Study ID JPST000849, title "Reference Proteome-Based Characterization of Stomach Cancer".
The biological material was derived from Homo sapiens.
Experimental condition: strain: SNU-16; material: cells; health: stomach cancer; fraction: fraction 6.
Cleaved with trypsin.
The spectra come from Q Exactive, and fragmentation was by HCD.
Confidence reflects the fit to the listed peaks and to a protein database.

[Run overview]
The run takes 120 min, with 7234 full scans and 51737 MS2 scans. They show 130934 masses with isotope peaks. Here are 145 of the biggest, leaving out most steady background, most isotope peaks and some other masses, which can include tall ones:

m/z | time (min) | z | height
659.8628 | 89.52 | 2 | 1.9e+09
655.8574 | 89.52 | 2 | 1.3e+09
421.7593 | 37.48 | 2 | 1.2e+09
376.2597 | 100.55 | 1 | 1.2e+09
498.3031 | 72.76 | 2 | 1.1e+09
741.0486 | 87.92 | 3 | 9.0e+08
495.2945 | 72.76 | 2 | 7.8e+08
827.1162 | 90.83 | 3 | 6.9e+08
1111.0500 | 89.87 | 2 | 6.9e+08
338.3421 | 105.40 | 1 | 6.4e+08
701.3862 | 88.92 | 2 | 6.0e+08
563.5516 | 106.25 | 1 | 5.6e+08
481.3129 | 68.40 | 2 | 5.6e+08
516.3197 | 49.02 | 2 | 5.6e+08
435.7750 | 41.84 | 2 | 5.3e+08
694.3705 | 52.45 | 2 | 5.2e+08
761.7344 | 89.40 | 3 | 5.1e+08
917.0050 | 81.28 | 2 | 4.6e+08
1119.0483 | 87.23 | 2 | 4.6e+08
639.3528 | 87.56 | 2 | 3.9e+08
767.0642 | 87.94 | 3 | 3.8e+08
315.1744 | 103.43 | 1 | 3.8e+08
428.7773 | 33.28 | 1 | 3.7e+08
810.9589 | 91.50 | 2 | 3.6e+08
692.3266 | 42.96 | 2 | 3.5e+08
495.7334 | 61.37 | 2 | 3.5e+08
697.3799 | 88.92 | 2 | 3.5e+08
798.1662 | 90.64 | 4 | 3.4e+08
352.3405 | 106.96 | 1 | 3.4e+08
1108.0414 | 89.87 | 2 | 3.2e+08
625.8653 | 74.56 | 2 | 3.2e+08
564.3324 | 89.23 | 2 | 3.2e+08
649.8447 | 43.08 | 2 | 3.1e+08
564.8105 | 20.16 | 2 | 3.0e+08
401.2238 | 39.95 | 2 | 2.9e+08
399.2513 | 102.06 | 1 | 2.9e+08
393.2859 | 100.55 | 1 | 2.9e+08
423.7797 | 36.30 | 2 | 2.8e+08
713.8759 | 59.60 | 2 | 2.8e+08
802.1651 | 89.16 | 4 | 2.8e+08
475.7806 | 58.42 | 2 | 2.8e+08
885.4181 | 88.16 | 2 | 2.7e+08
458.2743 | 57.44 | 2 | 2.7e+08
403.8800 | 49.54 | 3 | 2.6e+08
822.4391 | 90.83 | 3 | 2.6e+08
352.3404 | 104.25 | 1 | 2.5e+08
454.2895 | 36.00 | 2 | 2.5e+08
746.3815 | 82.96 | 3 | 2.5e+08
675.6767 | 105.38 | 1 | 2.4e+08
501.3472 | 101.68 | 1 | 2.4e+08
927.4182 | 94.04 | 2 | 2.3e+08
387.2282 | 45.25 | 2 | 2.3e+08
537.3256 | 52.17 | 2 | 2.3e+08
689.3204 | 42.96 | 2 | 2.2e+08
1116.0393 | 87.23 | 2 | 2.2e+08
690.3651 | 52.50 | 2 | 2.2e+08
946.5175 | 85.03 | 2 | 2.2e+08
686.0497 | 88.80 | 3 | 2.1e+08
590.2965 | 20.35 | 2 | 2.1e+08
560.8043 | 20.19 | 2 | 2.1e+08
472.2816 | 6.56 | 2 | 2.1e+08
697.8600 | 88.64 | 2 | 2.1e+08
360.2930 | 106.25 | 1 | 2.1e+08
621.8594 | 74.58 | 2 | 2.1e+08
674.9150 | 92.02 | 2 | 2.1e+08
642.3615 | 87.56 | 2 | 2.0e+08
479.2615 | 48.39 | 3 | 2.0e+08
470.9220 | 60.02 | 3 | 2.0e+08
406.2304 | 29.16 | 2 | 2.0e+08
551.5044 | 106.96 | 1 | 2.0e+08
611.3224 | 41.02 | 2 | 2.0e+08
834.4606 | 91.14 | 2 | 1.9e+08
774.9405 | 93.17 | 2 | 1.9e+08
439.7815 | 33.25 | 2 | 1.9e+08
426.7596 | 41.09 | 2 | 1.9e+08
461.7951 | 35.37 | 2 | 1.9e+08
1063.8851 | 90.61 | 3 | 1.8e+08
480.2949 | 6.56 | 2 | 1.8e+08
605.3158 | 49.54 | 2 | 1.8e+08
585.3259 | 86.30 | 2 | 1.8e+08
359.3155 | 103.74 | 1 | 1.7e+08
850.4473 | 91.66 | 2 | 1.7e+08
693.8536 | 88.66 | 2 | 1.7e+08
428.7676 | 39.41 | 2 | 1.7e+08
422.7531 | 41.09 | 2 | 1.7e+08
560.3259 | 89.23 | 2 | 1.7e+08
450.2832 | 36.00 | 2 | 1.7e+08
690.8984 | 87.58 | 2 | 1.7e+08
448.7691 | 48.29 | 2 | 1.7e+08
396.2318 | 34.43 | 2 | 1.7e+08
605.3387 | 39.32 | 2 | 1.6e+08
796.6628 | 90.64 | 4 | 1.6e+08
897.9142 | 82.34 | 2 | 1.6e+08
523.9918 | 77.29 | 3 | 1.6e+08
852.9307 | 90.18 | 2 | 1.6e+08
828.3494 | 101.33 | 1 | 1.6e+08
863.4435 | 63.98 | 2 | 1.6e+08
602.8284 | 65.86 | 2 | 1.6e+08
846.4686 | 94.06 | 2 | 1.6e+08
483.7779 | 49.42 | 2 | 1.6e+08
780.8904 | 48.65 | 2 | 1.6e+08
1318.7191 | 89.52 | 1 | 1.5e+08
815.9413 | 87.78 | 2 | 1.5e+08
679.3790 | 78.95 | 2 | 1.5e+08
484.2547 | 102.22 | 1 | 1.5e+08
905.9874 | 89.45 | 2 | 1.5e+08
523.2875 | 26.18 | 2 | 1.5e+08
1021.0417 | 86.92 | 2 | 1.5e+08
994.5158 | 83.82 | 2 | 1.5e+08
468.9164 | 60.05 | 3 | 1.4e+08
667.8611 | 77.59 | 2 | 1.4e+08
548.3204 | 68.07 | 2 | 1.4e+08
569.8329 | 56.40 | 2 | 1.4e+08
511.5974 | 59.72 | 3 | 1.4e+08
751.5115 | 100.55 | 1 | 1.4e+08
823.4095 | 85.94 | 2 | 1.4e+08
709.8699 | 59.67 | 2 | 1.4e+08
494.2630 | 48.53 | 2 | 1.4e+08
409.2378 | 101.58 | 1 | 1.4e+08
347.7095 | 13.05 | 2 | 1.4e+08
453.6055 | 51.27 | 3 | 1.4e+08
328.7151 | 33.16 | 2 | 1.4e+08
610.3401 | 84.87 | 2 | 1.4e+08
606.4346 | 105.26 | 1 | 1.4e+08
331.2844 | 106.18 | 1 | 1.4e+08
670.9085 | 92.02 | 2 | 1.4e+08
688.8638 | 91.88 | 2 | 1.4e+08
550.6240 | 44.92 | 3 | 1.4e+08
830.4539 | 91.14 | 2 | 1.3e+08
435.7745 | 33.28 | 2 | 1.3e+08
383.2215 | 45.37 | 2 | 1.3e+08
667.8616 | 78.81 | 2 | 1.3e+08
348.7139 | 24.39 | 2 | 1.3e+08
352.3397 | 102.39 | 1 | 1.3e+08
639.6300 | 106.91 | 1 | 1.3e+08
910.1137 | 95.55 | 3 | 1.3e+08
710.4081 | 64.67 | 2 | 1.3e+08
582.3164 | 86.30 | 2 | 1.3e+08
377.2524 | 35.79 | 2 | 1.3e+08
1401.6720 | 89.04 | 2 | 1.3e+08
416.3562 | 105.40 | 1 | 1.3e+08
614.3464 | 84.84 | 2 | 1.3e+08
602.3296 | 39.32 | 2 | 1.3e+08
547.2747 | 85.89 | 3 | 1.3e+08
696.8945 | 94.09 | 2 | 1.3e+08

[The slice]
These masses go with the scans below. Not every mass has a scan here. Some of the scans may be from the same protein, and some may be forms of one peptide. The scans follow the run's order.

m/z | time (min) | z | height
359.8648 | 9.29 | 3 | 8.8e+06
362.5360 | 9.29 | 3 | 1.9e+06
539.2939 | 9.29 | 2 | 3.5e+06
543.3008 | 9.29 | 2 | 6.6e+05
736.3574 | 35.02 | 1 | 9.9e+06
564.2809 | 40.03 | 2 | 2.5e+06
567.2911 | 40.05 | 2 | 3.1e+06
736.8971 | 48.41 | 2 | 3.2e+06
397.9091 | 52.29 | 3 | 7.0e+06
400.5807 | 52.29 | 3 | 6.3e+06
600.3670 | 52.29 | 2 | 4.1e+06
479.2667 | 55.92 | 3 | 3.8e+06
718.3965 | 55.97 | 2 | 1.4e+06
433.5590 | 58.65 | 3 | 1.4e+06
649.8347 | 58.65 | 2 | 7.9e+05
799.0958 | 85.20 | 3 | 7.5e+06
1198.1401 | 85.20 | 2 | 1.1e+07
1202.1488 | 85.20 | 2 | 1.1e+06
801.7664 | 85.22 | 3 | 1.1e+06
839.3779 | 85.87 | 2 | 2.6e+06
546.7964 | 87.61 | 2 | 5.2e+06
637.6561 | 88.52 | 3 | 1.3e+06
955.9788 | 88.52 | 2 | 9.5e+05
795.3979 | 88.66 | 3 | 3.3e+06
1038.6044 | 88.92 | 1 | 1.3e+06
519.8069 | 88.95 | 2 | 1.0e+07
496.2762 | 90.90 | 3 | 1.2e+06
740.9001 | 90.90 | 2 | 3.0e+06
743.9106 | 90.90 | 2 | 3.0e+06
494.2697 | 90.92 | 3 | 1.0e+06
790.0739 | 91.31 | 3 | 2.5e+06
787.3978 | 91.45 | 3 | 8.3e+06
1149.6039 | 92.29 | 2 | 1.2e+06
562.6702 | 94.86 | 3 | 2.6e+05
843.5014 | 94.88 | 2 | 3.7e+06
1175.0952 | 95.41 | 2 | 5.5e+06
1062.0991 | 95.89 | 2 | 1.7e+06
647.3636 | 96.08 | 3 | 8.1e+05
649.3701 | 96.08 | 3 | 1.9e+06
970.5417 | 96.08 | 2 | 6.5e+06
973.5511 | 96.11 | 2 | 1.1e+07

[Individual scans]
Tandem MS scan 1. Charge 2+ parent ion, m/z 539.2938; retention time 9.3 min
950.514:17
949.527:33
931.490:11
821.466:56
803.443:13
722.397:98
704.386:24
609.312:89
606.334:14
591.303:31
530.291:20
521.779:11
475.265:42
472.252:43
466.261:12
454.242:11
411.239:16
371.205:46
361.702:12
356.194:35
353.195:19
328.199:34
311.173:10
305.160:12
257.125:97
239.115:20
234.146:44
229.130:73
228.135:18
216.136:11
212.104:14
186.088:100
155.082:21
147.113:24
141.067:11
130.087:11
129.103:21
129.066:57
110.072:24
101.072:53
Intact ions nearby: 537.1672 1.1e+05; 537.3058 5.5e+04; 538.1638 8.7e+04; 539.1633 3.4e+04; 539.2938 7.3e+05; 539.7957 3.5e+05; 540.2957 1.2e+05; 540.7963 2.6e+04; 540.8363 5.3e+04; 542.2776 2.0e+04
Marked peaks:
  101.07 a2
  110.07 imm(H)
  129.07 b2
  129.10 y1-H2O
  130.09 y1-NH3
  147.11 y1
  186.09 b3
  216.14 y2-H2O
  228.14 internal GAV
  229.13 a4
  234.15 y2
  239.12 b4-H2O
  257.13 b4
  305.16 y5 2+
  328.20 a5
  353.20 y3-H2O
  356.19 b5
  361.70 y6 2+
  371.21 y3
  411.24 y7 2+
  454.24 y4-H2O
  466.26 y9-H2O 2+
  472.25 y4
  475.27 y9 2+
  530.29 precursor-H2O 2+
  591.30 y5-H2O
  606.33 b7
  609.31 y5
  704.39 y6-H2O
  722.40 y6
  821.47 y7
  949.53 y9
Best candidate: GAGAVIHTHSK
Chance of being right: 99%

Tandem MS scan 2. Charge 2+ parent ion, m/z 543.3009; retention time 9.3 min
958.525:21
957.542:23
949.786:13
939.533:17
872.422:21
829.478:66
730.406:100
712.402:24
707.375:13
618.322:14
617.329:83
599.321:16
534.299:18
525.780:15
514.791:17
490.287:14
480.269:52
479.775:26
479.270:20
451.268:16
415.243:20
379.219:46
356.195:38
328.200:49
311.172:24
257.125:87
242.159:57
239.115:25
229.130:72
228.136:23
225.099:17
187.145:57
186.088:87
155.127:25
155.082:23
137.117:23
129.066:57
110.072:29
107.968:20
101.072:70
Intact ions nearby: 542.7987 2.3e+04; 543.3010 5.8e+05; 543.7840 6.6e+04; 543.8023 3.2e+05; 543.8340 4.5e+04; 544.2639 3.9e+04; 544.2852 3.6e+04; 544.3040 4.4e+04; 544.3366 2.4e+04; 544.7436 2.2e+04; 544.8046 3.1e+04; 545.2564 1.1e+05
Against scan 1, this peptide measures about 8.01 Da heavier. Shared peaks include scan 1's b2, b3, b4 and b5. Shifted by that mass: scan 1's y1 to 155.13, y2 to 242.16, y3 to 379.22, y4 to 480.27, y5 to 617.33.
Marked peaks:
  101.07 a2
  110.07 imm(H)
  129.07 b2
  137.12 y1-H2O
  155.13 y1
  186.09 b3
  225.10 internal HS
  228.14 internal GAV
  229.13 a4
  239.12 b4-H2O
  242.16 y2
  257.13 b4
  328.20 a5
  356.20 b5
  379.22 y3
  415.24 y7 2+
  451.27 b6-H2O
  479.27 y9 2+
  480.27 y4
  514.79 y10 2+
  534.30 precursor-H2O 2+
  599.32 y5-H2O
  617.33 y5
  712.40 y6-H2O
  730.41 y6
  829.48 y7
  939.53 y9-H2O
  957.54 y9
Best candidate: GAGAVIHTHSK(+8.01)
Chance of being right: 99%

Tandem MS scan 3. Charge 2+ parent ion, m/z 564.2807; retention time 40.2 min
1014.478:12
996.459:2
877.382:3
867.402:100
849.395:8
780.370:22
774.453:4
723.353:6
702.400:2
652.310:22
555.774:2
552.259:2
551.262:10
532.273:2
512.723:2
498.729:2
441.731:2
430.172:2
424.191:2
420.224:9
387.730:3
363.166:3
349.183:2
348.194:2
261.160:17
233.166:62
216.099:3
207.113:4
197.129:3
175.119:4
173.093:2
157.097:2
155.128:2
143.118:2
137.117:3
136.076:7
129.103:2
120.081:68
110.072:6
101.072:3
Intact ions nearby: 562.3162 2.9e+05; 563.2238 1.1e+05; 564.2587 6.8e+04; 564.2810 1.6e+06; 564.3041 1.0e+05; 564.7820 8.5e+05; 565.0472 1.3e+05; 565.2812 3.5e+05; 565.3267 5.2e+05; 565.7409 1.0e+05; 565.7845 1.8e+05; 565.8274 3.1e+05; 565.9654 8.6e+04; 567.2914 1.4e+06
Marked peaks:
  120.08 imm(F)
  173.09 internal AT
  175.12 y1
  216.10 internal SGA
  233.17 a2
  261.16 b2
  348.19 b3
  349.18 y3
  363.17 internal FSGA
  420.22 y4
  498.73 y10-H2O 2+
  551.26 y5
  555.77 precursor-NH3 2+
  652.31 y6
  723.35 y7
  780.37 y8
  849.40 y9-H2O
  867.40 y9
  996.46 y10-H2O
  1014.48 y10
Best candidate: LFSGATMASSR
Chance of being right: 99%

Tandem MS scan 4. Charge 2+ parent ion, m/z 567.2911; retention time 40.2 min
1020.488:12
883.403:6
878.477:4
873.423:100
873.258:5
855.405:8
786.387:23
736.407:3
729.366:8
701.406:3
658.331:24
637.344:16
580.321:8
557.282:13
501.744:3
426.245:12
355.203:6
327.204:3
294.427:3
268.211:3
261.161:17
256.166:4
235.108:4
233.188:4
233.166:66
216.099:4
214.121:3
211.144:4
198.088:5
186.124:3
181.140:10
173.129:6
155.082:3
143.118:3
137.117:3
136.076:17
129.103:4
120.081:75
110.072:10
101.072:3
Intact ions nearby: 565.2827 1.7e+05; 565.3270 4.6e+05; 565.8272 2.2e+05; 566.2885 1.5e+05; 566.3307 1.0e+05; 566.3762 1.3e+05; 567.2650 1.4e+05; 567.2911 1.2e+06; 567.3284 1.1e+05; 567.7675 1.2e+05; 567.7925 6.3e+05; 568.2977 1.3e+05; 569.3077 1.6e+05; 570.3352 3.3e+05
Compared with scan 3, this peptide measures about 6.02 Da heavier. The peaks in common include that scan's b2. Moved by the same mass: that scan's y1 to 181.14, y3 to 355.20, y4 to 426.25, y5 to 557.28, y6 to 658.33.
Marked peaks:
  120.08 imm(F)
  181.14 y1
  198.09 internal SGA-H2O
  216.10 internal SGA
  233.17 a2
  235.11 internal FS
  261.16 b2
  355.20 y3
  426.25 y4
  501.74 y10-H2O 2+
  557.28 y5
  658.33 y6
  729.37 y7
  786.39 y8
  855.41 y9-H2O
  873.42 y9
  1020.49 y10
Best candidate: LFSGATMASSR(+6.02)
Chance of being right: 99%

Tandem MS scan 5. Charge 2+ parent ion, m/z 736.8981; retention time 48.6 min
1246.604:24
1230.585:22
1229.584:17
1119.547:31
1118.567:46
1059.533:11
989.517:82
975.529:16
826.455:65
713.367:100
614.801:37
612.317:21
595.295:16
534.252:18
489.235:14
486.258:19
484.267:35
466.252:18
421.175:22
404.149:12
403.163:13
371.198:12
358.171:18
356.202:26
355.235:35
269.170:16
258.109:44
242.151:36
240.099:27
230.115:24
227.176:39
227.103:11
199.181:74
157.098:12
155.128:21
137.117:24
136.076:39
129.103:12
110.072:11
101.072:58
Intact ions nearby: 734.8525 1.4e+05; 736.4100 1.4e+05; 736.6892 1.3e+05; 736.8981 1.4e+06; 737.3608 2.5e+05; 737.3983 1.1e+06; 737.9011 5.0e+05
Marked peaks:
  101.07 imm(Q)
  136.08 imm(Y)
  137.12 y1-H2O
  155.13 y1
  199.18 a2
  227.18 b2
  230.12 internal TQ
  240.10 internal QE-H2O
  242.15 internal LQ
  258.11 internal QE
  269.17 y2
  355.24 b3
  356.20 y3
  358.17 internal TQQ
  403.16 internal QEY-H2O
  421.18 internal QEY
  466.25 y4-H2O
  484.27 b4
  486.26 y8-H2O 2+
  595.30 y5-NH3
  612.32 y5
  614.80 y10-H2O 2+
  713.37 y6
  826.46 y7
  989.52 b8
  1118.57 y9
  1229.58 y10-NH3
  1230.59 y10-NH3 isotope
  1246.60 y10
Best candidate: ILQEYITQQSNK(+8.01)
Chance of being right: 99%

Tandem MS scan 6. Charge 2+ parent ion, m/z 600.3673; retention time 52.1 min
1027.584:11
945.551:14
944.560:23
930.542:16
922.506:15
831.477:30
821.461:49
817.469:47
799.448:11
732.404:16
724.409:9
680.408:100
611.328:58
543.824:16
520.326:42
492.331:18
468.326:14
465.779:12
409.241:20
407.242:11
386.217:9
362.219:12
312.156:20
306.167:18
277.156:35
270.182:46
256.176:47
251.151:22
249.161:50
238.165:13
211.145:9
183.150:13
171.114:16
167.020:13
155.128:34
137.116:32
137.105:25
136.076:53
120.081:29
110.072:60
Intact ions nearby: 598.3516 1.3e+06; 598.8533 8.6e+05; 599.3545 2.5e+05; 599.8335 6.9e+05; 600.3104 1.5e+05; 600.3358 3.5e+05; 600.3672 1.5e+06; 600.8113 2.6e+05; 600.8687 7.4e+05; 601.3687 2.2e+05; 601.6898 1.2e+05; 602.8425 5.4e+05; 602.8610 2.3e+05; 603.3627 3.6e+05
Marked peaks:
  110.07 imm(H)
  137.12 y1-H2O
  155.13 y1
  171.11 b2
  238.17 y2-H2O
  251.15 internal LH
  256.18 y2
  270.18 b3
  312.16 internal PDV
  407.24 internal GVLH
  409.24 y7 2+
  465.78 y8 2+
  468.33 y4
  492.33 a5
  520.33 b5
  543.82 y10 2+
  680.41 y6
  732.40 b7
  799.45 y7-H2O
  817.47 y7
  831.48 b8
  930.54 y8
  944.56 b9
  1027.58 b10-H2O
Best candidate: LGVLHPDVITK(+8.01)
Chance of being right: 99%

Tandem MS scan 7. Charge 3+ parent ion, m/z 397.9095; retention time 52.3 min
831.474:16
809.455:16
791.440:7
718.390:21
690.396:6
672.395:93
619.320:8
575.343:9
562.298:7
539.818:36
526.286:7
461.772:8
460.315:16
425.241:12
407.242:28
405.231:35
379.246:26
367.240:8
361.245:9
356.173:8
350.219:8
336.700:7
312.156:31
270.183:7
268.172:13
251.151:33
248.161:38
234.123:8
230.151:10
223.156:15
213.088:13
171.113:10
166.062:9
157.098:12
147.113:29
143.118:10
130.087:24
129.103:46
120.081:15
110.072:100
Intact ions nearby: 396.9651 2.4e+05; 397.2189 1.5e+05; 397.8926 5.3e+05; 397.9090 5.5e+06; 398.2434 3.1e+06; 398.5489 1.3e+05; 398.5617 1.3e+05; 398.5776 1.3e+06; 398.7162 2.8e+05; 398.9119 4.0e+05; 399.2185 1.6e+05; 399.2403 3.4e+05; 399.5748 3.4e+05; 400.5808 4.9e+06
Against scan 6, the neutral mass is about 8.01 Da lighter. Shared peaks include scan 6's b2, b3 and b8. Moved by the same mass: that scan's y1 to 147.11, y2 to 248.16, y4 to 460.32, y6 to 672.40, y7 to 809.46.
Marked peaks:
  110.07 imm(H)
  129.10 y1-H2O
  130.09 y1-NH3
  143.12 a2
  147.11 y1
  157.10 internal GV
  171.11 b2
  213.09 internal PD
  223.16 internal LH-CO
  230.15 y2-H2O
  248.16 y2
  251.15 internal LH
  270.18 b3
  312.16 internal PDV
  336.70 y6 2+
  350.22 internal VLH
  361.25 y3
  405.23 y7 2+
  407.24 internal GVLH
  425.24 internal PDVI
  460.32 y4
  461.77 y8 2+
  526.29 internal PDVIT
  539.82 y10 2+
  575.34 y5
  672.40 y6
  791.44 y7-H2O
  809.46 y7
  831.47 b8
Best candidate: LGVLHPDVITK
Chance of being right: 99%

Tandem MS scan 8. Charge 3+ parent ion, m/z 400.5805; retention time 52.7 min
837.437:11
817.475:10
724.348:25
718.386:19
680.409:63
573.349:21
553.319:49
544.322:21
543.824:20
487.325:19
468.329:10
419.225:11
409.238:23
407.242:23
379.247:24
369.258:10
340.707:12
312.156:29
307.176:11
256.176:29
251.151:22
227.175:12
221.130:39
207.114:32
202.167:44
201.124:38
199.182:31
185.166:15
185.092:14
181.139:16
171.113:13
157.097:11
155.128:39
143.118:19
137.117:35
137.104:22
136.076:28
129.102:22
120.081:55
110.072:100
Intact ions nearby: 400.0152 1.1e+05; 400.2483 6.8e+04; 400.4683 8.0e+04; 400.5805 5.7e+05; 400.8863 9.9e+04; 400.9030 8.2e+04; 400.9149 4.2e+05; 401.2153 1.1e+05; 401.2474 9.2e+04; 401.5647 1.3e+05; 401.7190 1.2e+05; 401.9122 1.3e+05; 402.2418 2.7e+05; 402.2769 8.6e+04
The same neutral mass as scan 6, in a different charge state. Shared peaks include that scan's b2, y1, y2, y4, y6, y7, y7 2+ and y10 2+.
Marked peaks:
  110.07 imm(H)
  137.12 y1-H2O
  143.12 a2
  155.13 y1
  171.11 b2
  256.18 y2
  312.16 internal PDV
  340.71 y6 2+
  369.26 y3
  407.24 internal GVLH
  409.24 y7 2+
  468.33 y4
  543.82 y10 2+
  544.32 y10 2+ isotope
  680.41 y6
  817.48 y7
Best candidate: LGVLHPDVITK(+8.01)
Chance of being right: 99%

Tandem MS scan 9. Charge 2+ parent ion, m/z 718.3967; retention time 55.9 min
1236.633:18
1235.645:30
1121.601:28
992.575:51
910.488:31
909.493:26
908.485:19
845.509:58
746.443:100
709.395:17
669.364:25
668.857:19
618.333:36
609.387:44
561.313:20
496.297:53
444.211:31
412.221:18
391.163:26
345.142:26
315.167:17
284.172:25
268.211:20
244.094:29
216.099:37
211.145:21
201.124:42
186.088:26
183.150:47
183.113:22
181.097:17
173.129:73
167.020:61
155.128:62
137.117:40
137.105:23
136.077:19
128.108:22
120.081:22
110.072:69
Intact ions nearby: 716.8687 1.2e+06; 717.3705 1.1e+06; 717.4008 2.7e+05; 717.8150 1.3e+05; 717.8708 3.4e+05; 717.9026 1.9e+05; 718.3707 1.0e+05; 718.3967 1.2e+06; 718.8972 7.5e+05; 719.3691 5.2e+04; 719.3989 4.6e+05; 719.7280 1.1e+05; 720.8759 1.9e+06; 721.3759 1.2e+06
Marked peaks:
  110.07 imm(H)
  120.08 imm(F)
  137.12 y1-H2O
  155.13 y1
  173.13 a2
  183.11 b2-H2O
  201.12 b2
  216.10 internal TN
  244.09 internal NE
  268.21 y2
  315.17 b3
  345.14 internal TNE
  391.16 internal NEF
  444.21 b4
  496.30 y4
  561.31 y9 2+
  609.39 y5
  618.33 y10 2+
  668.86 y11 2+
  669.36 y11 2+ isotope
  709.40 precursor-H2O 2+
  746.44 y6
  845.51 y7
  992.58 y8
  1235.65 y10
Best candidate: VTNEFVHINNLK(+8.01)
Chance of being right: 99%

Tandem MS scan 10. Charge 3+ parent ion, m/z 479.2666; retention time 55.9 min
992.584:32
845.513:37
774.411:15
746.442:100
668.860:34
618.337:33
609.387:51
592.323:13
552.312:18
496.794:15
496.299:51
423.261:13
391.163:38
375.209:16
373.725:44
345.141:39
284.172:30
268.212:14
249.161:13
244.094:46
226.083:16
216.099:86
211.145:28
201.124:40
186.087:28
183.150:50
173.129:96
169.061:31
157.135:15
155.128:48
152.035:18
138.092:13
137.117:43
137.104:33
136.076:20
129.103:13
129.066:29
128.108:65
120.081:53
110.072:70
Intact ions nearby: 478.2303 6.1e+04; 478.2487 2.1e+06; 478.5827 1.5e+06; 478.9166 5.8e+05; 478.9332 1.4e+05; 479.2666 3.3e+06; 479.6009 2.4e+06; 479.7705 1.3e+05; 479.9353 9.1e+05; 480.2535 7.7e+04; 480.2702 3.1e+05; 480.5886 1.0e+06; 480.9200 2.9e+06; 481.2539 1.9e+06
Same neutral mass as scan 9, in a different charge state and at about the same time. The peaks in common include scan 9's y2, y4, y5, y6, y7, y8, y10 2+ and y11 2+.
Marked peaks:
  110.07 imm(H)
  120.08 imm(F)
  137.12 y1-H2O
  155.13 y1
  173.13 a2
  201.12 b2
  216.10 internal TN
  226.08 internal NE-H2O
  244.09 internal NE
  268.21 y2
  345.14 internal TNE
  373.73 y6 2+
  391.16 internal NEF
  423.26 y7 2+
  496.30 y4
  496.79 y8 2+
  552.31 y9-H2O 2+
  609.39 y5
  618.34 y10 2+
  668.86 y11 2+
  746.44 y6
  845.51 y7
  992.58 y8
Best candidate: VTNEFVHINNLK(+8.01)
Chance of being right: 99%

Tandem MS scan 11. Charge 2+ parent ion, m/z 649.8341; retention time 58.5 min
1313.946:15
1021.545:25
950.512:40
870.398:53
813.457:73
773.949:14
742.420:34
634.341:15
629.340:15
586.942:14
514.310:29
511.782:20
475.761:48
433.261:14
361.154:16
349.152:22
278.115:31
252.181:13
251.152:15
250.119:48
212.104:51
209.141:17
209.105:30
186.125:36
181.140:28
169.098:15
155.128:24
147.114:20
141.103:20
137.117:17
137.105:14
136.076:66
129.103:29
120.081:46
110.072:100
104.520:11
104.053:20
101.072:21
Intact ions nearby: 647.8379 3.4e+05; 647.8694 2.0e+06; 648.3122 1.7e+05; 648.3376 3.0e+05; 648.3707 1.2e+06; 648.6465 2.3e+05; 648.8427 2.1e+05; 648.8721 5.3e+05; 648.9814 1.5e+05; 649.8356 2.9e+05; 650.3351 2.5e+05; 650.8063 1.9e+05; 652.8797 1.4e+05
Marked peaks:
  110.07 imm(H)
  136.08 imm(Y)
  181.14 y1
  209.11 internal AH
  250.12 a2
  278.12 b2
  349.15 b3
  475.76 y8 2+
  514.31 y4
  629.34 y5
  742.42 y6
  813.46 y7
  950.51 y8
  1021.55 y9
Best candidate: NYAHALDGLYR(+6.02)
Chance of being right: 99%

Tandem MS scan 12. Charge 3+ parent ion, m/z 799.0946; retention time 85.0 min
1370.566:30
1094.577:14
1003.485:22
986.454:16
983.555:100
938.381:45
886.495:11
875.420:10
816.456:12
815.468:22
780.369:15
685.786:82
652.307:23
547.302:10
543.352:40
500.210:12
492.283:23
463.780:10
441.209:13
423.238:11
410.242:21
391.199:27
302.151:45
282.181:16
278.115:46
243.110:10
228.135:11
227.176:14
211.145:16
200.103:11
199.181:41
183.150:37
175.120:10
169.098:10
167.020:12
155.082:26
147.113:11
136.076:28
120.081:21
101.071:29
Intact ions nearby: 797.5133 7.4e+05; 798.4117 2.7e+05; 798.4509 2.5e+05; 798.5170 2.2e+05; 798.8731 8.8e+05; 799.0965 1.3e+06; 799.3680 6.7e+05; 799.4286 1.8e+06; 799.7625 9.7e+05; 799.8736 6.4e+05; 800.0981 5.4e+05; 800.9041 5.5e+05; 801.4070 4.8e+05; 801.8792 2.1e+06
Marked peaks:
  101.07 imm(Q)
  136.08 imm(Y)
  147.11 y1
  169.10 internal PA
  183.15 internal PL-CO
  199.18 internal IL-CO
  200.10 internal AQ
  211.15 internal PL
  227.18 internal IL
  228.14 internal NI
  243.11 internal NQ
  278.12 b2
  282.18 internal PLA
  391.20 b3
  410.24 internal QPLA
  441.21 internal PASGQ
  492.28 y10 2+
  500.21 internal NQEQ
  543.35 y5
  547.30 y11-H2O 2+
  815.47 y8
  875.42 b7
  886.50 y9
  983.56 y10
  986.45 b8-NH3
  1003.49 b8
  1094.58 y11-NH3
Best candidate: YNILNQEQPLAQPASGQPVSLK
Chance of being right: 90%

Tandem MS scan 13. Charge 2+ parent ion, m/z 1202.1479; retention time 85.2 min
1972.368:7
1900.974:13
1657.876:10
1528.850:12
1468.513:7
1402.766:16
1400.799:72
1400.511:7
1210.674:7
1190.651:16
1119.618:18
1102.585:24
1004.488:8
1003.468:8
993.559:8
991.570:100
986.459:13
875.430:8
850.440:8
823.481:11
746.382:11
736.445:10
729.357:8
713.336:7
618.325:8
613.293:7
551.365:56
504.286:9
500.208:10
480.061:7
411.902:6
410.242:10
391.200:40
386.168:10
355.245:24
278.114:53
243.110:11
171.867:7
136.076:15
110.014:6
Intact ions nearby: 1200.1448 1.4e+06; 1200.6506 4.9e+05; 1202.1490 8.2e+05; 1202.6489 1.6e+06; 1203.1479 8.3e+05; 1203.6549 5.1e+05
Against scan 12, the neutral mass is about 8.02 Da heavier. The peaks in common include that scan's b2, b3, b7 and b8. Moved by the same mass: that scan's y5 to 551.37, y8 to 823.48, y10 to 991.57.
Marked peaks:
  136.08 imm(Y)
  243.11 internal NQ
  278.11 b2
  355.25 y3
  386.17 internal QEQ
  391.20 b3
  410.24 internal QPLA
  500.21 internal NQEQ
  504.29 b4
  551.37 y5
  618.33 b5
  729.36 b6-NH3
  736.45 y7
  746.38 b6
  823.48 y8
  875.43 b7
  986.46 b8-NH3
  991.57 y10
  1003.47 b8
  1102.59 y11-NH3
  1119.62 y11
  1190.65 y12
  1400.80 y14
  1528.85 y15
  1657.88 y16
Best candidate: YNILNQEQPLAQPASGQPVSLK(+8.01)
Chance of being right: 99%

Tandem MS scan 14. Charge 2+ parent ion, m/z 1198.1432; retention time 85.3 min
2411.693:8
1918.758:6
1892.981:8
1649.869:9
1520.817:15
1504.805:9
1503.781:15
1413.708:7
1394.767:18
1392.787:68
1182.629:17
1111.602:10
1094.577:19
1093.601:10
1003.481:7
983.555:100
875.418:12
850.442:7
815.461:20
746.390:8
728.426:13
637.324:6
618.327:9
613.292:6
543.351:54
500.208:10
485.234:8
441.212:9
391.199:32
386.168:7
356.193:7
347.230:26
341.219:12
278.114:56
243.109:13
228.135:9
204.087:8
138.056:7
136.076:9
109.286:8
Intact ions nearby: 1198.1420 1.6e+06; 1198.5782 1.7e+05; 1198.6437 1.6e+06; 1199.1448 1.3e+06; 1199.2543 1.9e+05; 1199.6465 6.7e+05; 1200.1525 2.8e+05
The same neutral mass as scan 12, at another charge and at about the same time. The peaks in common include that scan's b2, b3, b7, b8, y5, y8 and y10.
Marked peaks:
  136.08 imm(Y)
  228.14 internal NI
  243.11 internal NQ
  278.11 b2
  341.22 internal NIL
  347.23 y3
  356.19 internal LNQ
  386.17 internal QEQ
  391.20 b3
  441.21 internal PASGQ
  485.23 internal LNQE
  500.21 internal NQEQ
  543.35 y5
  618.33 b5
  728.43 y7
  746.39 b6
  815.46 y8
  875.42 b7
  983.56 y10
  1003.48 b8
  1093.60 y11-H2O
  1094.58 y11-NH3
  1111.60 y11
  1182.63 y12
  1392.79 y14
  1520.82 y15
  1649.87 y16
Best candidate: YNILNQEQPLAQPASGQPVSLK
Chance of being right: 99%

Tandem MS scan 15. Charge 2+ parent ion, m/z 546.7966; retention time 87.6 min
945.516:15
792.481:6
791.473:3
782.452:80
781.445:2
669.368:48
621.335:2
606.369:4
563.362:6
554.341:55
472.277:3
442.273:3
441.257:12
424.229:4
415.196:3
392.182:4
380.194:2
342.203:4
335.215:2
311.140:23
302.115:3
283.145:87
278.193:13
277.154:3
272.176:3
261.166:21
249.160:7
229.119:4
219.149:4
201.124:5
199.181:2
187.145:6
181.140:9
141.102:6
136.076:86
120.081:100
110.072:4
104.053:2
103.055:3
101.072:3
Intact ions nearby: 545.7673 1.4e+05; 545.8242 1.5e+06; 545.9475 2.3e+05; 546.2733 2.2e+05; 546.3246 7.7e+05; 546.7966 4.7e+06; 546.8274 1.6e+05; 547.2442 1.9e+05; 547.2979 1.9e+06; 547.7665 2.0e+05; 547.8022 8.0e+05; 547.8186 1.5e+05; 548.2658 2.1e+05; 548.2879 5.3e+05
Marked peaks:
  120.08 imm(F)
  136.08 imm(Y)
  181.14 y1
  201.12 internal LD-CO
  229.12 internal LD
  249.16 internal YL-CO
  261.17 y2-NH3
  277.15 internal YL
  278.19 y2
  283.15 a2
  311.14 b2
  342.20 internal LDL
  392.18 internal YLD
  424.23 b3
  441.26 y3
  554.34 y4
  669.37 y5
  782.45 y6
  945.52 y7
Best candidate: FYLDLYPR(+6.02)
Chance of being right: 99%

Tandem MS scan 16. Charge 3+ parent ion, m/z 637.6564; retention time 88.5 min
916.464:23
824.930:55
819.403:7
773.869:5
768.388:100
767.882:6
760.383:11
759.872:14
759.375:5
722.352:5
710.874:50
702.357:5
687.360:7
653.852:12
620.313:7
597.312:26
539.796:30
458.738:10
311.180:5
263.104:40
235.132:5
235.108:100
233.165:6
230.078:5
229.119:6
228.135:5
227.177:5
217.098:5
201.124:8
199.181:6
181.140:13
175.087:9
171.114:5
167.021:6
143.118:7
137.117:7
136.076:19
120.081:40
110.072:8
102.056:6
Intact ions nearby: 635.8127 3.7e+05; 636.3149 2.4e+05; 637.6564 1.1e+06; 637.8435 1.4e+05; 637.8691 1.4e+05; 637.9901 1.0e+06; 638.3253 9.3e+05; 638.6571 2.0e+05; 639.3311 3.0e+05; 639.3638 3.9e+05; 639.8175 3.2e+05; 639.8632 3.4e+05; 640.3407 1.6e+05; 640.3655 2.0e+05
Marked peaks:
  120.08 imm(F)
  136.08 imm(Y)
  181.14 y1
  201.12 internal ID-CO
  228.14 internal NL
  229.12 internal ID
  230.08 internal DN
  235.11 a2
  263.10 b2
  311.18 y2-NH3
  458.74 y8 2+
  539.80 y9 2+
  597.31 y10 2+
  653.85 y11 2+
  702.36 y12-NH3 2+
  710.87 y12 2+
  722.35 y6
  759.87 y13-NH3 2+
  768.39 y13 2+
  824.93 y14 2+
  916.46 y8
Best candidate: DFIDNLDR(+6.02)PPGSSYFR(+6.02)
Chance of being right: 99%

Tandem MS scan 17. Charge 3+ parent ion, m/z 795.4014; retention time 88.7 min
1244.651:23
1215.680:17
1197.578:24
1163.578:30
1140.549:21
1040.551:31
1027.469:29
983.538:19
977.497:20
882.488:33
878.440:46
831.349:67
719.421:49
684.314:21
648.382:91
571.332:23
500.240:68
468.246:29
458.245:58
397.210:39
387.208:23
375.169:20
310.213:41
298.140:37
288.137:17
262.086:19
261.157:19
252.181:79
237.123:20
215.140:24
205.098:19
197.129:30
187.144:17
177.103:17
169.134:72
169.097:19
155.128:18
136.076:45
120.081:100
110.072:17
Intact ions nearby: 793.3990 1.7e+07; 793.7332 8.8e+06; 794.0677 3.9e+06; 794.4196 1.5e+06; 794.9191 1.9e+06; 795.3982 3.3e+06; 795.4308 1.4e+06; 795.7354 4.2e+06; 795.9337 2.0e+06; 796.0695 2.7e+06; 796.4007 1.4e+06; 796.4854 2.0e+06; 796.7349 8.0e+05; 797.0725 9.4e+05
Marked peaks:
  110.07 imm(H)
  120.08 imm(F)
  136.08 imm(Y)
  155.13 y1
  169.10 internal AP
  169.13 internal PV-CO
  177.10 internal GF-CO
  197.13 internal PV
  205.10 internal GF
  252.18 y2
  298.14 internal PAE
  310.21 internal PVL
  397.21 internal PAEV
  648.38 y6
  684.31 b6
  719.42 y7
  831.35 b7
  882.49 y8
  983.54 y9
  1027.47 b9
  1040.55 y10
  1140.55 b10
  1197.58 b11
  1244.65 y12
Best candidate: LNDGHFM(+15.99)PVLGFGTYAPAEVPK(+8.01)
Chance of being right: 99%

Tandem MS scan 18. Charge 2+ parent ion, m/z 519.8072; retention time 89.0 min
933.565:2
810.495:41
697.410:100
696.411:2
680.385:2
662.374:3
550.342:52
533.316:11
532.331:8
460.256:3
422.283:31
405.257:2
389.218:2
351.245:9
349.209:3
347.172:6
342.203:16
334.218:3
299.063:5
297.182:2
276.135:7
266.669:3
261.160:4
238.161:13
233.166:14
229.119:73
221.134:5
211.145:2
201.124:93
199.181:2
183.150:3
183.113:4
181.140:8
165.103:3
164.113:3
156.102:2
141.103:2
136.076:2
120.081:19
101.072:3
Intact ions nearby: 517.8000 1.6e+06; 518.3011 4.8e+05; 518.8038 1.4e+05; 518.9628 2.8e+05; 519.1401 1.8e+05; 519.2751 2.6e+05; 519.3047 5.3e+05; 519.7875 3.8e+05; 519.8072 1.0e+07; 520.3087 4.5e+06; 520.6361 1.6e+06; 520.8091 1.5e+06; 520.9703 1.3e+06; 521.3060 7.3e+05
Marked peaks:
  101.07 imm(Q)
  120.08 imm(F)
  164.11 y1-NH3
  181.14 y1
  201.12 a2
  221.13 y2-NH3
  229.12 b2
  233.17 internal LF-CO
  238.16 y2
  261.16 internal LF
  276.14 internal FQ
  334.22 y3-NH3
  342.20 b3
  347.17 internal FQA
  349.21 y6 2+
  351.25 y3
  389.22 internal LFQ
  405.26 y4-NH3
  422.28 y4
  460.26 internal LFQA
  533.32 y5-NH3
  550.34 y5
  680.39 y6-NH3
  697.41 y6
  810.50 y7
Best candidate: DLLFQALGR(+6.02)
Chance of being right: 99%

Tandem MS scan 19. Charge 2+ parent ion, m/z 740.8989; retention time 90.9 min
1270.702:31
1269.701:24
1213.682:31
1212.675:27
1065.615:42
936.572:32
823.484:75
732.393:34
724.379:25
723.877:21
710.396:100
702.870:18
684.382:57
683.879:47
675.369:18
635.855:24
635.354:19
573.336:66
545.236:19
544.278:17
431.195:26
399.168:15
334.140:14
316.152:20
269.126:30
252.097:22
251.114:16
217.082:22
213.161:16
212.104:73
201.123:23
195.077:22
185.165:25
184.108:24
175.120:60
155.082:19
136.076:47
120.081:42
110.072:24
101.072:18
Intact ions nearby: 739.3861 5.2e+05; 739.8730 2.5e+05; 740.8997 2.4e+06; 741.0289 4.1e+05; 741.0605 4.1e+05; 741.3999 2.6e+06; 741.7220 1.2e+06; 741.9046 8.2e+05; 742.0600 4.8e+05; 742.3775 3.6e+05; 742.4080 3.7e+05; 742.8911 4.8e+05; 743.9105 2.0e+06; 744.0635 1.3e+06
Marked peaks:
  110.07 imm(H)
  120.08 imm(F)
  155.08 internal PG
  175.12 y1
  184.11 a2
  195.08 b2-NH3
  212.10 b2
  251.11 b3-H2O
  252.10 b3-NH3
  269.13 b3
  334.14 internal GFE
  399.17 b4-NH3
  431.20 internal PGFE
  544.28 internal PGFEI
  545.24 b5
  573.34 y5
  635.35 y11 2+
  635.86 y11 2+ isotope
  675.37 y12-NH3 2+
  683.88 y12 2+
  684.38 y12 2+ isotope
  710.40 y6
  732.39 precursor-NH3 2+
  823.48 y7
  936.57 y8
  1065.62 y9
  1212.68 y10
  1213.68 y10 isotope
  1269.70 y11
  1270.70 y11 isotope
Best candidate: NPGFEIIHGLLDR
Chance of being right: 99%

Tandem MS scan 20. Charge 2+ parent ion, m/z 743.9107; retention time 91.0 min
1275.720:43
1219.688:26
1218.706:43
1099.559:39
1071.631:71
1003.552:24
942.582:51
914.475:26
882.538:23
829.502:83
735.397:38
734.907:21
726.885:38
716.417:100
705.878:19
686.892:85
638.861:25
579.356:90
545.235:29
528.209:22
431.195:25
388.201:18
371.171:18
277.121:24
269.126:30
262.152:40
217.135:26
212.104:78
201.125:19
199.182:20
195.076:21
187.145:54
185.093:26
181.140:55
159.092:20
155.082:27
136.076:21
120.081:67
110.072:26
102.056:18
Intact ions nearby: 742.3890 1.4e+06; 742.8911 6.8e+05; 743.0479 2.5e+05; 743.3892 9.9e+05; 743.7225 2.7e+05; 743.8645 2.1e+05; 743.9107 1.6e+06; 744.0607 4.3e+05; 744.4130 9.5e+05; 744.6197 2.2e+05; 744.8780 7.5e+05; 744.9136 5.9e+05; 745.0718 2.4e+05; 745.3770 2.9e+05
Against scan 19, this peptide measures about 6.02 Da heavier. Shared peaks include scan 19's b2, b3 and b5. Shifted by that mass: scan 19's y1 to 181.14, y5 to 579.36, y6 to 716.42, y7 to 829.50, y8 to 942.58.
Marked peaks:
  102.06 imm(E)
  110.07 imm(H)
  120.08 imm(F)
  155.08 internal PG
  181.14 y1
  195.08 b2-NH3
  212.10 b2
  269.13 b3
  277.12 internal FE
  431.20 internal PGFE
  528.21 b5-NH3
  545.24 b5
  579.36 y5
  686.89 y12 2+
  716.42 y6
  734.91 precursor-H2O 2+
  735.40 precursor-NH3 2+
  829.50 y7
  942.58 y8
  1071.63 y9
  1218.71 y10
  1275.72 y11
Best candidate: NPGFEIIHGLLDR(+6.02)
Chance of being right: 99%

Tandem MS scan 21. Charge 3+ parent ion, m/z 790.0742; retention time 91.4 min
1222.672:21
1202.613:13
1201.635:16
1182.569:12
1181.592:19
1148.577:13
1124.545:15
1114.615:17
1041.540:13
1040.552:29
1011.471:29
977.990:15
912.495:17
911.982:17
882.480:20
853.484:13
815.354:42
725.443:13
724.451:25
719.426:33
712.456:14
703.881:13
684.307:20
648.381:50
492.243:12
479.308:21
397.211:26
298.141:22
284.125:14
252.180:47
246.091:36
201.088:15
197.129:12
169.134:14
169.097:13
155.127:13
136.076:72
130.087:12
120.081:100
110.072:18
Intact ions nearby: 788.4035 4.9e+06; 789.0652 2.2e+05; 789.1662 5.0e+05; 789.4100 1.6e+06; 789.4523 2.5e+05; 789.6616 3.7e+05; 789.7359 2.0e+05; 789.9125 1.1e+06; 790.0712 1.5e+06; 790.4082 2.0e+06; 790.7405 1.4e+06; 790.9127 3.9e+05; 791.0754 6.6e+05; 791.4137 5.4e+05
Against scan 17, this peptide measures about 15.98 Da lighter. Shared peaks include scan 17's b6, y1, y2, y6, y7, y8 and y10. Moved by the same mass: that scan's b7 to 815.35, b9 to 1011.47, b10 to 1124.55, b11 to 1181.59.
Marked peaks:
  110.07 imm(H)
  120.08 imm(F)
  136.08 imm(Y)
  155.13 y1
  169.10 internal AP
  169.13 internal PV-CO
  197.13 internal PV
  201.09 internal AE
  252.18 y2
  298.14 internal PAE
  397.21 internal PAEV
  648.38 y6
  684.31 b6
  719.43 y7
  815.35 b7
  882.48 y8
  1011.47 b9
  1040.55 y10
  1124.55 b10
  1181.59 b11
Best candidate: LNDGHFMPVLGFGTYAPAEVPK(+8.01)
Chance of being right: 99%

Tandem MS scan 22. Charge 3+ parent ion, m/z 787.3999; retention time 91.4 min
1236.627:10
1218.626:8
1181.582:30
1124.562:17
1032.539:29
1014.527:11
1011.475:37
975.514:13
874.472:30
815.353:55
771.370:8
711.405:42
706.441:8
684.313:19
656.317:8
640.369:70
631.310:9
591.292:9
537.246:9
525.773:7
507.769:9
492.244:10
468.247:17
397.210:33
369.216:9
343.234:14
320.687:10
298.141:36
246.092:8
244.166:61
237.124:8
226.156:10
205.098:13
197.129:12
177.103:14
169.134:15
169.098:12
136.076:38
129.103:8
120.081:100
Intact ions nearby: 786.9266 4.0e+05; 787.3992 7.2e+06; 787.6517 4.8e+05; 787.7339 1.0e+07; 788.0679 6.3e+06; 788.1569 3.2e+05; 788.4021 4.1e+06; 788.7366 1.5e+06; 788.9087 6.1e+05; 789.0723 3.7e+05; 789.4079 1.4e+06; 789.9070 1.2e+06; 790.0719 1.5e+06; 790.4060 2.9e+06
Compared with scan 21, this peptide measures about 8.02 Da lighter. The peaks in common include that scan's b6, b7, b9, b10 and b11. Shifted by that mass: scan 21's y6 to 640.37, y7 to 711.41, y8 to 874.47, y10 to 1032.54.
Marked peaks:
  120.08 imm(F)
  129.10 y1-H2O
  136.08 imm(Y)
  169.10 internal AP
  169.13 internal PV-CO
  177.10 internal GF-CO
  197.13 internal PV
  205.10 internal GF
  226.16 y2-H2O
  244.17 y2
  298.14 internal PAE
  320.69 y6 2+
  343.23 y3
  397.21 internal PAEV
  507.77 y10-H2O 2+
  537.25 b5
  591.29 b11 2+
  640.37 y6
  656.32 b12-NH3 2+
  684.31 b6
  711.41 y7
  815.35 b7
  874.47 y8
  975.51 y9
  1011.48 b9
  1014.53 y10-H2O
  1032.54 y10
  1124.56 b10
  1181.58 b11
  1218.63 y12-H2O
  1236.63 y12
Best candidate: LNDGHFMPVLGFGTYAPAEVPK
Chance of being right: 99%

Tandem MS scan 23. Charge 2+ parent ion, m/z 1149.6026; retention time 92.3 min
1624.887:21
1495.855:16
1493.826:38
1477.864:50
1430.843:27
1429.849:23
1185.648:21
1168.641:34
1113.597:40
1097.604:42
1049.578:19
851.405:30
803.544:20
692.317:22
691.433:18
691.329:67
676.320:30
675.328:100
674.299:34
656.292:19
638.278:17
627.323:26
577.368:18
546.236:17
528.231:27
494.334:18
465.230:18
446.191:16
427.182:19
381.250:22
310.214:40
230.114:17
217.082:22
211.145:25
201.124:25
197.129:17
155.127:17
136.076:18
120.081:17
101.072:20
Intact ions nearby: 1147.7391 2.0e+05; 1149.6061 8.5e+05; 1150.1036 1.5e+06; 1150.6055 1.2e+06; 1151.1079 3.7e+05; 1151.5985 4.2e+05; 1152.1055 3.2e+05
Marked peaks:
  101.07 imm(Q)
  136.08 imm(Y)
  155.13 y1
  201.12 a2
  310.21 internal PLV
  381.25 internal PLVA
  427.18 b4-H2O
  528.23 b5-H2O
  546.24 b5
  577.37 internal PLVAPV
  656.29 b6-H2O
  674.30 b6
  675.33 y5
  1097.60 y9
  1168.64 y10
  1477.86 y13
  1624.89 y14
Best candidate: EVTDTQM(+15.99)PLVAPVILPEMYK(+8.01)
Chance of being right: 80%
Lower-ranked matches: EVTDTQMPLVAPVILPEM(+15.99)YK(+8.01), 5%
The peaks do not settle the modification site.

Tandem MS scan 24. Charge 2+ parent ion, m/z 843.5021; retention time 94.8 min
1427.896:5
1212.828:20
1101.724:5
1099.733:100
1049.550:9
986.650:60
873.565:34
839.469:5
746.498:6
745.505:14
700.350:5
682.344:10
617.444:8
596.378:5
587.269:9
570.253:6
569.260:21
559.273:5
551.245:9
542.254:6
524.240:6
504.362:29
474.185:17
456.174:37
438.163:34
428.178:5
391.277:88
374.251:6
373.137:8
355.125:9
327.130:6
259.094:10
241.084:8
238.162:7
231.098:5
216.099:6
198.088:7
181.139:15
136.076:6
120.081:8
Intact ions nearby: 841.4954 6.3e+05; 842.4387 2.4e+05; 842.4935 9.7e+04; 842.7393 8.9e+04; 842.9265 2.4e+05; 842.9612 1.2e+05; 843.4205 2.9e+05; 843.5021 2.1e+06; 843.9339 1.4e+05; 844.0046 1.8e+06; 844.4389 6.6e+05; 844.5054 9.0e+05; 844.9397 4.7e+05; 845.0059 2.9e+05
Marked peaks:
  181.14 y1
  198.09 internal NT-H2O
  216.10 internal NT
  231.10 a2
  241.08 b2-H2O
  259.09 b2
  355.13 b3-H2O
  373.14 b3
  374.25 y3-NH3
  391.28 y3
  456.17 b4-H2O
  474.19 b4
  504.36 y4
  559.27 a5
  569.26 b5-H2O
  587.27 b5
  617.44 y5
  682.34 b6-H2O
  700.35 b6
  745.51 y6
  873.57 y7
  986.65 y8
  1099.73 y9
  1212.83 y10
  1427.90 y12
Best candidate: EENTIILQQLLPLR(+6.02)
Chance of being right: 99%

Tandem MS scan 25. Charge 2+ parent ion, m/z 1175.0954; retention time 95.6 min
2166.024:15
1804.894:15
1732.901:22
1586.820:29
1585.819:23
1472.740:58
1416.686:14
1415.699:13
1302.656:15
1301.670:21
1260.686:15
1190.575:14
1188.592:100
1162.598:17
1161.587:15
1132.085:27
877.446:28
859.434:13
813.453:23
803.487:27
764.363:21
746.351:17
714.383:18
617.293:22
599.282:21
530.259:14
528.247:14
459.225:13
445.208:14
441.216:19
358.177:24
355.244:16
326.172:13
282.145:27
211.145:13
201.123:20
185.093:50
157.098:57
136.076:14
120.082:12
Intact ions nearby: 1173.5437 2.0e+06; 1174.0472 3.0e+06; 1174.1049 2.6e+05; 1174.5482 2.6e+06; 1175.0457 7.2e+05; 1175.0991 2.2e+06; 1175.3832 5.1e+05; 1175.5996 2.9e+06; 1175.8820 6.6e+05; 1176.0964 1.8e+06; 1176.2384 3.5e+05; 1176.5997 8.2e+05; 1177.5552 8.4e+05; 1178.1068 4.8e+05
Marked peaks:
  120.08 imm(F)
  136.08 imm(Y)
  157.10 a2
  185.09 b2
  201.12 internal VT
  211.15 internal LP
  282.15 b3
  355.24 y3
  358.18 internal PPY
  445.21 b4
  459.23 internal PPYT
  528.25 b5-H2O
  530.26 internal PPYTA
  599.28 b6-H2O
  617.29 b6
  714.38 y6
  746.35 b7-H2O
  764.36 b7
  813.45 y7
  859.43 b8-H2O
  877.45 b8
  1161.59 b11
  1162.60 b11 isotope
  1188.59 y10
  1301.67 y11
  1415.70 y12
  1472.74 y13
  1585.82 y14
  1586.82 y14 isotope
  1732.90 y15
Best candidate: SPPYTAFLGNLPYDVTEESIK(+8.01)
Chance of being right: 99%

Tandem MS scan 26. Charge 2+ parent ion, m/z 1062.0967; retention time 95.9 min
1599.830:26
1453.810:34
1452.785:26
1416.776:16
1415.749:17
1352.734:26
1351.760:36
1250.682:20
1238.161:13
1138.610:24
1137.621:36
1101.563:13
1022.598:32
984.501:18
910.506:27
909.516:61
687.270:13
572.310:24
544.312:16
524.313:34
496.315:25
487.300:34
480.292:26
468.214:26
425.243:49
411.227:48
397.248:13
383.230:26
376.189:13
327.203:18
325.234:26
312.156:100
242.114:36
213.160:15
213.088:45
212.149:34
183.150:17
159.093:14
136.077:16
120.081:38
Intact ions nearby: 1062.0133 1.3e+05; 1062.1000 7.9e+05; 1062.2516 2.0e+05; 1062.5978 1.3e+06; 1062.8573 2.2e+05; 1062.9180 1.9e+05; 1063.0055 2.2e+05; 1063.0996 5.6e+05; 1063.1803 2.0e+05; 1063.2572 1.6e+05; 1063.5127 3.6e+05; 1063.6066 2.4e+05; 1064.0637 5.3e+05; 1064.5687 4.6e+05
Marked peaks:
  120.08 imm(F)
  212.15 y2
  213.09 internal PD
  213.16 internal VL
  312.16 b3
  325.23 y3
  383.23 a4
  411.23 b4
  425.24 internal PDVL
  496.32 a5
  524.31 b5
  572.31 internal PDVLF
  909.52 y9
  1022.60 y10
  1137.62 y11
  1351.76 y13
Best candidate: VPDVLFTTIDLPTDATVIGK(+8.01)
Chance of being right: 99%

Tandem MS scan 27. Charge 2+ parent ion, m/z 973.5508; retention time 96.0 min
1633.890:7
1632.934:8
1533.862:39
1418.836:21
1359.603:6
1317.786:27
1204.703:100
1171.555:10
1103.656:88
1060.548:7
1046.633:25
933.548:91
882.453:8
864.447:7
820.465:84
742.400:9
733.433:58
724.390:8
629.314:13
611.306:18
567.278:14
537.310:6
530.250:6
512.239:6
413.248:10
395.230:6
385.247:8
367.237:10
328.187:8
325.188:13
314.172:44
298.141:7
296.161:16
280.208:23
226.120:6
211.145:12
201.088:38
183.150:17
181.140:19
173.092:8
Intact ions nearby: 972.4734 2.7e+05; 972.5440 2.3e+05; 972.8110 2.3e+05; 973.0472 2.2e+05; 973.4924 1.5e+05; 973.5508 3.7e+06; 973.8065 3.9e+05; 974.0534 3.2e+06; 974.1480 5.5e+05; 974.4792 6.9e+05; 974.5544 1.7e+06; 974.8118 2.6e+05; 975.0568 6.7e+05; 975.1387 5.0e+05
Marked peaks:
  173.09 a2
  181.14 y1
  201.09 b2
  280.21 y2
  296.16 b3-H2O
  314.17 b3
  325.19 internal PVQ
  328.19 internal LVD
  385.25 internal LTGI
  395.23 b4-H2O
  537.31 y4
  611.31 b6-H2O
  629.31 b6
  724.39 b7-H2O
  733.43 y6
  742.40 b7
  820.47 y7
  882.45 b9-H2O
  933.55 y8
  1046.63 y9
  1103.66 y10
  1204.70 y11
  1317.79 y12
  1418.84 y13
  1533.86 y14
  1632.93 y15
Best candidate: EALVDTLTGILSPVQEVR(+6.02)
Chance of being right: 99%

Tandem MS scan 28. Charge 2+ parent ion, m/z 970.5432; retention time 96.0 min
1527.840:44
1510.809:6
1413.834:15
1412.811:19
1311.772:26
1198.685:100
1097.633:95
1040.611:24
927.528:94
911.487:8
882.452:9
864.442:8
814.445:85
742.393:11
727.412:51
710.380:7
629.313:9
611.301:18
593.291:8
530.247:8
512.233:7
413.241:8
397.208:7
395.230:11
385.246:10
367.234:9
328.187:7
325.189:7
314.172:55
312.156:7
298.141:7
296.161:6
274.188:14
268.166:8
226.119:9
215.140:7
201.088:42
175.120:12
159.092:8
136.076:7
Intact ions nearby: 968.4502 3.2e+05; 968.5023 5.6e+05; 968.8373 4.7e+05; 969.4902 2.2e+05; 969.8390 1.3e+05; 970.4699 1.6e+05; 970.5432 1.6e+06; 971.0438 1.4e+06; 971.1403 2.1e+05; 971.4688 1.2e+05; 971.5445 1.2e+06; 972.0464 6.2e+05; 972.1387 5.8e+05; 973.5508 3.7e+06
Against scan 27, the neutral mass is about 6.02 Da lighter. Shared peaks include scan 27's b2, b3, b6 and b7. Shifted by that mass: that scan's y1 to 175.12, y2 to 274.19, y6 to 727.41, y7 to 814.45, y8 to 927.53.
Marked peaks:
  175.12 y1
  201.09 b2
  215.14 internal TL
  274.19 y2
  296.16 b3-H2O
  314.17 b3
  325.19 internal PVQ
  328.19 internal LVD
  385.25 a4
  395.23 b4-H2O
  413.24 b4
  611.30 b6-H2O
  629.31 b6
  710.38 y6-NH3
  727.41 y6
  742.39 b7
  814.45 y7
  882.45 b9-H2O
  927.53 y8
  1040.61 y9
  1097.63 y10
  1198.69 y11
  1311.77 y12
  1412.81 y13
  1510.81 y14-NH3
  1527.84 y14
Best candidate: EALVDTLTGILSPVQEVR
Chance of being right: 99%

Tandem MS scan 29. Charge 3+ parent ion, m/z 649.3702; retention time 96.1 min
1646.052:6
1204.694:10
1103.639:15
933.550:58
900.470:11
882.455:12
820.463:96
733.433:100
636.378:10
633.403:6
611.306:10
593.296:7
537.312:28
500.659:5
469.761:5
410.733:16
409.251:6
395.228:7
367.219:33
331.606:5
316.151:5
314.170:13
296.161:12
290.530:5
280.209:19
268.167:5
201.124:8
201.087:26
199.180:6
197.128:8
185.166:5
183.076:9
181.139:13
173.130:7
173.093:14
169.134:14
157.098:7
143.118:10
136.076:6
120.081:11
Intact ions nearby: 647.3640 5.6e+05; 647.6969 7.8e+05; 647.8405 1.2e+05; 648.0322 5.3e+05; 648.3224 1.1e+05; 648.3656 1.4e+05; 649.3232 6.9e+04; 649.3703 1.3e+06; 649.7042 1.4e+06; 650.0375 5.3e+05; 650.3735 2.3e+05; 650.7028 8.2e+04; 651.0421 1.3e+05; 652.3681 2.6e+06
The same neutral mass as scan 27, at another charge and at about the same time. The peaks in common include that scan's y1, y2, y4, y6, y7, y8, y10 and y11.
Marked peaks:
  169.13 internal PV-CO
  173.09 a2
  173.13 internal LS-CO
  181.14 y1
  183.08 b2-H2O
  197.13 internal PV
  201.09 b2
  201.12 internal LS
  280.21 y2
  296.16 b3-H2O
  314.17 b3
  316.15 internal VDT
  367.22 y6 2+
  395.23 b4-H2O
  409.25 y3
  410.73 y7 2+
  537.31 y4
  611.31 b6-H2O
  636.38 y5
  733.43 y6
  820.46 y7
  882.46 b9-H2O
  900.47 b9
  933.55 y8
  1103.64 y10
  1204.69 y11
Best candidate: EALVDTLTGILSPVQEVR(+6.02)
Chance of being right: 99%

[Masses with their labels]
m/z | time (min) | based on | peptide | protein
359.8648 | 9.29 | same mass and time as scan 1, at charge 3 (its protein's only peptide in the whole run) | GAGAVIHTHSK | APIP (rests on one peptide)
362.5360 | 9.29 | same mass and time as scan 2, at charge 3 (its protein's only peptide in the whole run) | GAGAVIHTHSK(+8.01) | APIP (rests on one peptide)
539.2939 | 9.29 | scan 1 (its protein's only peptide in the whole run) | GAGAVIHTHSK | APIP (rests on one peptide)
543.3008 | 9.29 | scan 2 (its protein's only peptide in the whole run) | GAGAVIHTHSK(+8.01) | APIP (rests on one peptide)
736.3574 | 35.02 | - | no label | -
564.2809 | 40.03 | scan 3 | LFSGATMASSR | SLC25A10
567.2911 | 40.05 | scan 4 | LFSGATMASSR(+6.02) | SLC25A10
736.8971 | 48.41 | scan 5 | ILQEYITQQSNK(+8.01) | AP1M2
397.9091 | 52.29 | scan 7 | LGVLHPDVITK | FARSB
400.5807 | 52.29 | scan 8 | LGVLHPDVITK(+8.01) | FARSB
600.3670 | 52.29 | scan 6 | LGVLHPDVITK(+8.01) | FARSB
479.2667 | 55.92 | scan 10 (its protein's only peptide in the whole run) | VTNEFVHINNLK(+8.01) | PPP6C (rests on one peptide)
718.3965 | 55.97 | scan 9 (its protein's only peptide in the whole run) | VTNEFVHINNLK(+8.01) | PPP6C (rests on one peptide)
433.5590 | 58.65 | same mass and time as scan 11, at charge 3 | NYAHALDGLYR(+6.02) | SLC25A10
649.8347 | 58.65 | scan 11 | NYAHALDGLYR(+6.02) | SLC25A10
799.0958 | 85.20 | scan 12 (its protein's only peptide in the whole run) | YNILNQEQPLAQPASGQPVSLK | GPA33 (rests on one peptide)
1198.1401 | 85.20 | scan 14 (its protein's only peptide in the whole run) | YNILNQEQPLAQPASGQPVSLK | GPA33 (rests on one peptide)
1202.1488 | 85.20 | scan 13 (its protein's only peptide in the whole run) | YNILNQEQPLAQPASGQPVSLK(+8.01) | GPA33 (rests on one peptide)
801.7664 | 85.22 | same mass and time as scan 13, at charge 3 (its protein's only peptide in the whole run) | YNILNQEQPLAQPASGQPVSLK(+8.01) | GPA33 (rests on one peptide)
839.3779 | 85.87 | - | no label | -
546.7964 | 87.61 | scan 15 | FYLDLYPR(+6.02) | NLN (or a close relative)
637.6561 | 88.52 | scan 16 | DFIDNLDR(+6.02)PPGSSYFR(+6.02) | RABL6
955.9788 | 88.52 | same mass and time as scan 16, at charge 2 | DFIDNLDR(+6.02)PPGSSYFR(+6.02) | RABL6
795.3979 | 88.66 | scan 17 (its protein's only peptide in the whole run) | LNDGHFM(+15.99)PVLGFGTYAPAEVPK(+8.01) | AKR1C1 (or a close relative) (rests on one peptide)
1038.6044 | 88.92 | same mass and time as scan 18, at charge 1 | DLLFQALGR(+6.02) | FARSB
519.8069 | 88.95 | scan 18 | DLLFQALGR(+6.02) | FARSB
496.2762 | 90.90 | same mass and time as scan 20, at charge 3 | NPGFEIIHGLLDR(+6.02) | FARSB
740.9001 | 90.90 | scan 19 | NPGFEIIHGLLDR | FARSB
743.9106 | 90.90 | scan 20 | NPGFEIIHGLLDR(+6.02) | FARSB
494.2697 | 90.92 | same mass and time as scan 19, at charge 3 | NPGFEIIHGLLDR | FARSB
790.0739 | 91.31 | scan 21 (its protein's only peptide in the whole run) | LNDGHFMPVLGFGTYAPAEVPK(+8.01) | AKR1C1 (or a close relative) (rests on one peptide)
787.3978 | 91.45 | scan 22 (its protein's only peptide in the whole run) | LNDGHFMPVLGFGTYAPAEVPK | AKR1C1 (or a close relative) (rests on one peptide)
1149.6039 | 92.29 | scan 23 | EVTDTQM(+15.99)PLVAPVILPEMYK(+8.01) (site uncertain) | IPO9
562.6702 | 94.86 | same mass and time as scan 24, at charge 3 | EENTIILQQLLPLR(+6.02) | NLN
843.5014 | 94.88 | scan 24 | EENTIILQQLLPLR(+6.02) | NLN
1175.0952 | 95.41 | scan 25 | SPPYTAFLGNLPYDVTEESIK(+8.01) | EIF4B
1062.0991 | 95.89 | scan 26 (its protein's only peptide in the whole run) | VPDVLFTTIDLPTDATVIGK(+8.01) | C2CD5 (rests on one peptide)
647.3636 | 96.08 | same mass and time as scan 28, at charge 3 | EALVDTLTGILSPVQEVR | IPO9
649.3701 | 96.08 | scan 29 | EALVDTLTGILSPVQEVR(+6.02) | IPO9
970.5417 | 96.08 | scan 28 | EALVDTLTGILSPVQEVR | IPO9
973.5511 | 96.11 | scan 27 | EALVDTLTGILSPVQEVR(+6.02) | IPO9

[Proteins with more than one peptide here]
- Scans 3, 4 and 11: 2 peptides of Mitochondrial dicarboxylate carrier (SLC25A10, Q9UBX3). These scans cover residues 140-150 and 160-170 of its 287 residues.
- Scans 6, 7, 8, 18, 19 and 20: 3 peptides of Phenylalanine--tRNA ligase beta subunit (FARSB, Q9NSD9). These scans cover residues 9-17, 505-517 and 561-571 of its 589 residues.
- Scans 15 and 24: 2 peptides of Neurolysin, mitochondrial (NLN, Q9BYT8). These scans cover residues 274-287 and 435-442 of its 704 residues. 1 of the peptides could also come from a close relative.
- Scans 23, 27, 28 and 29: 2 peptides of Importin-9 (IPO9, Q96P70). These scans cover residues 23-40 and 176-195 of its 1041 residues.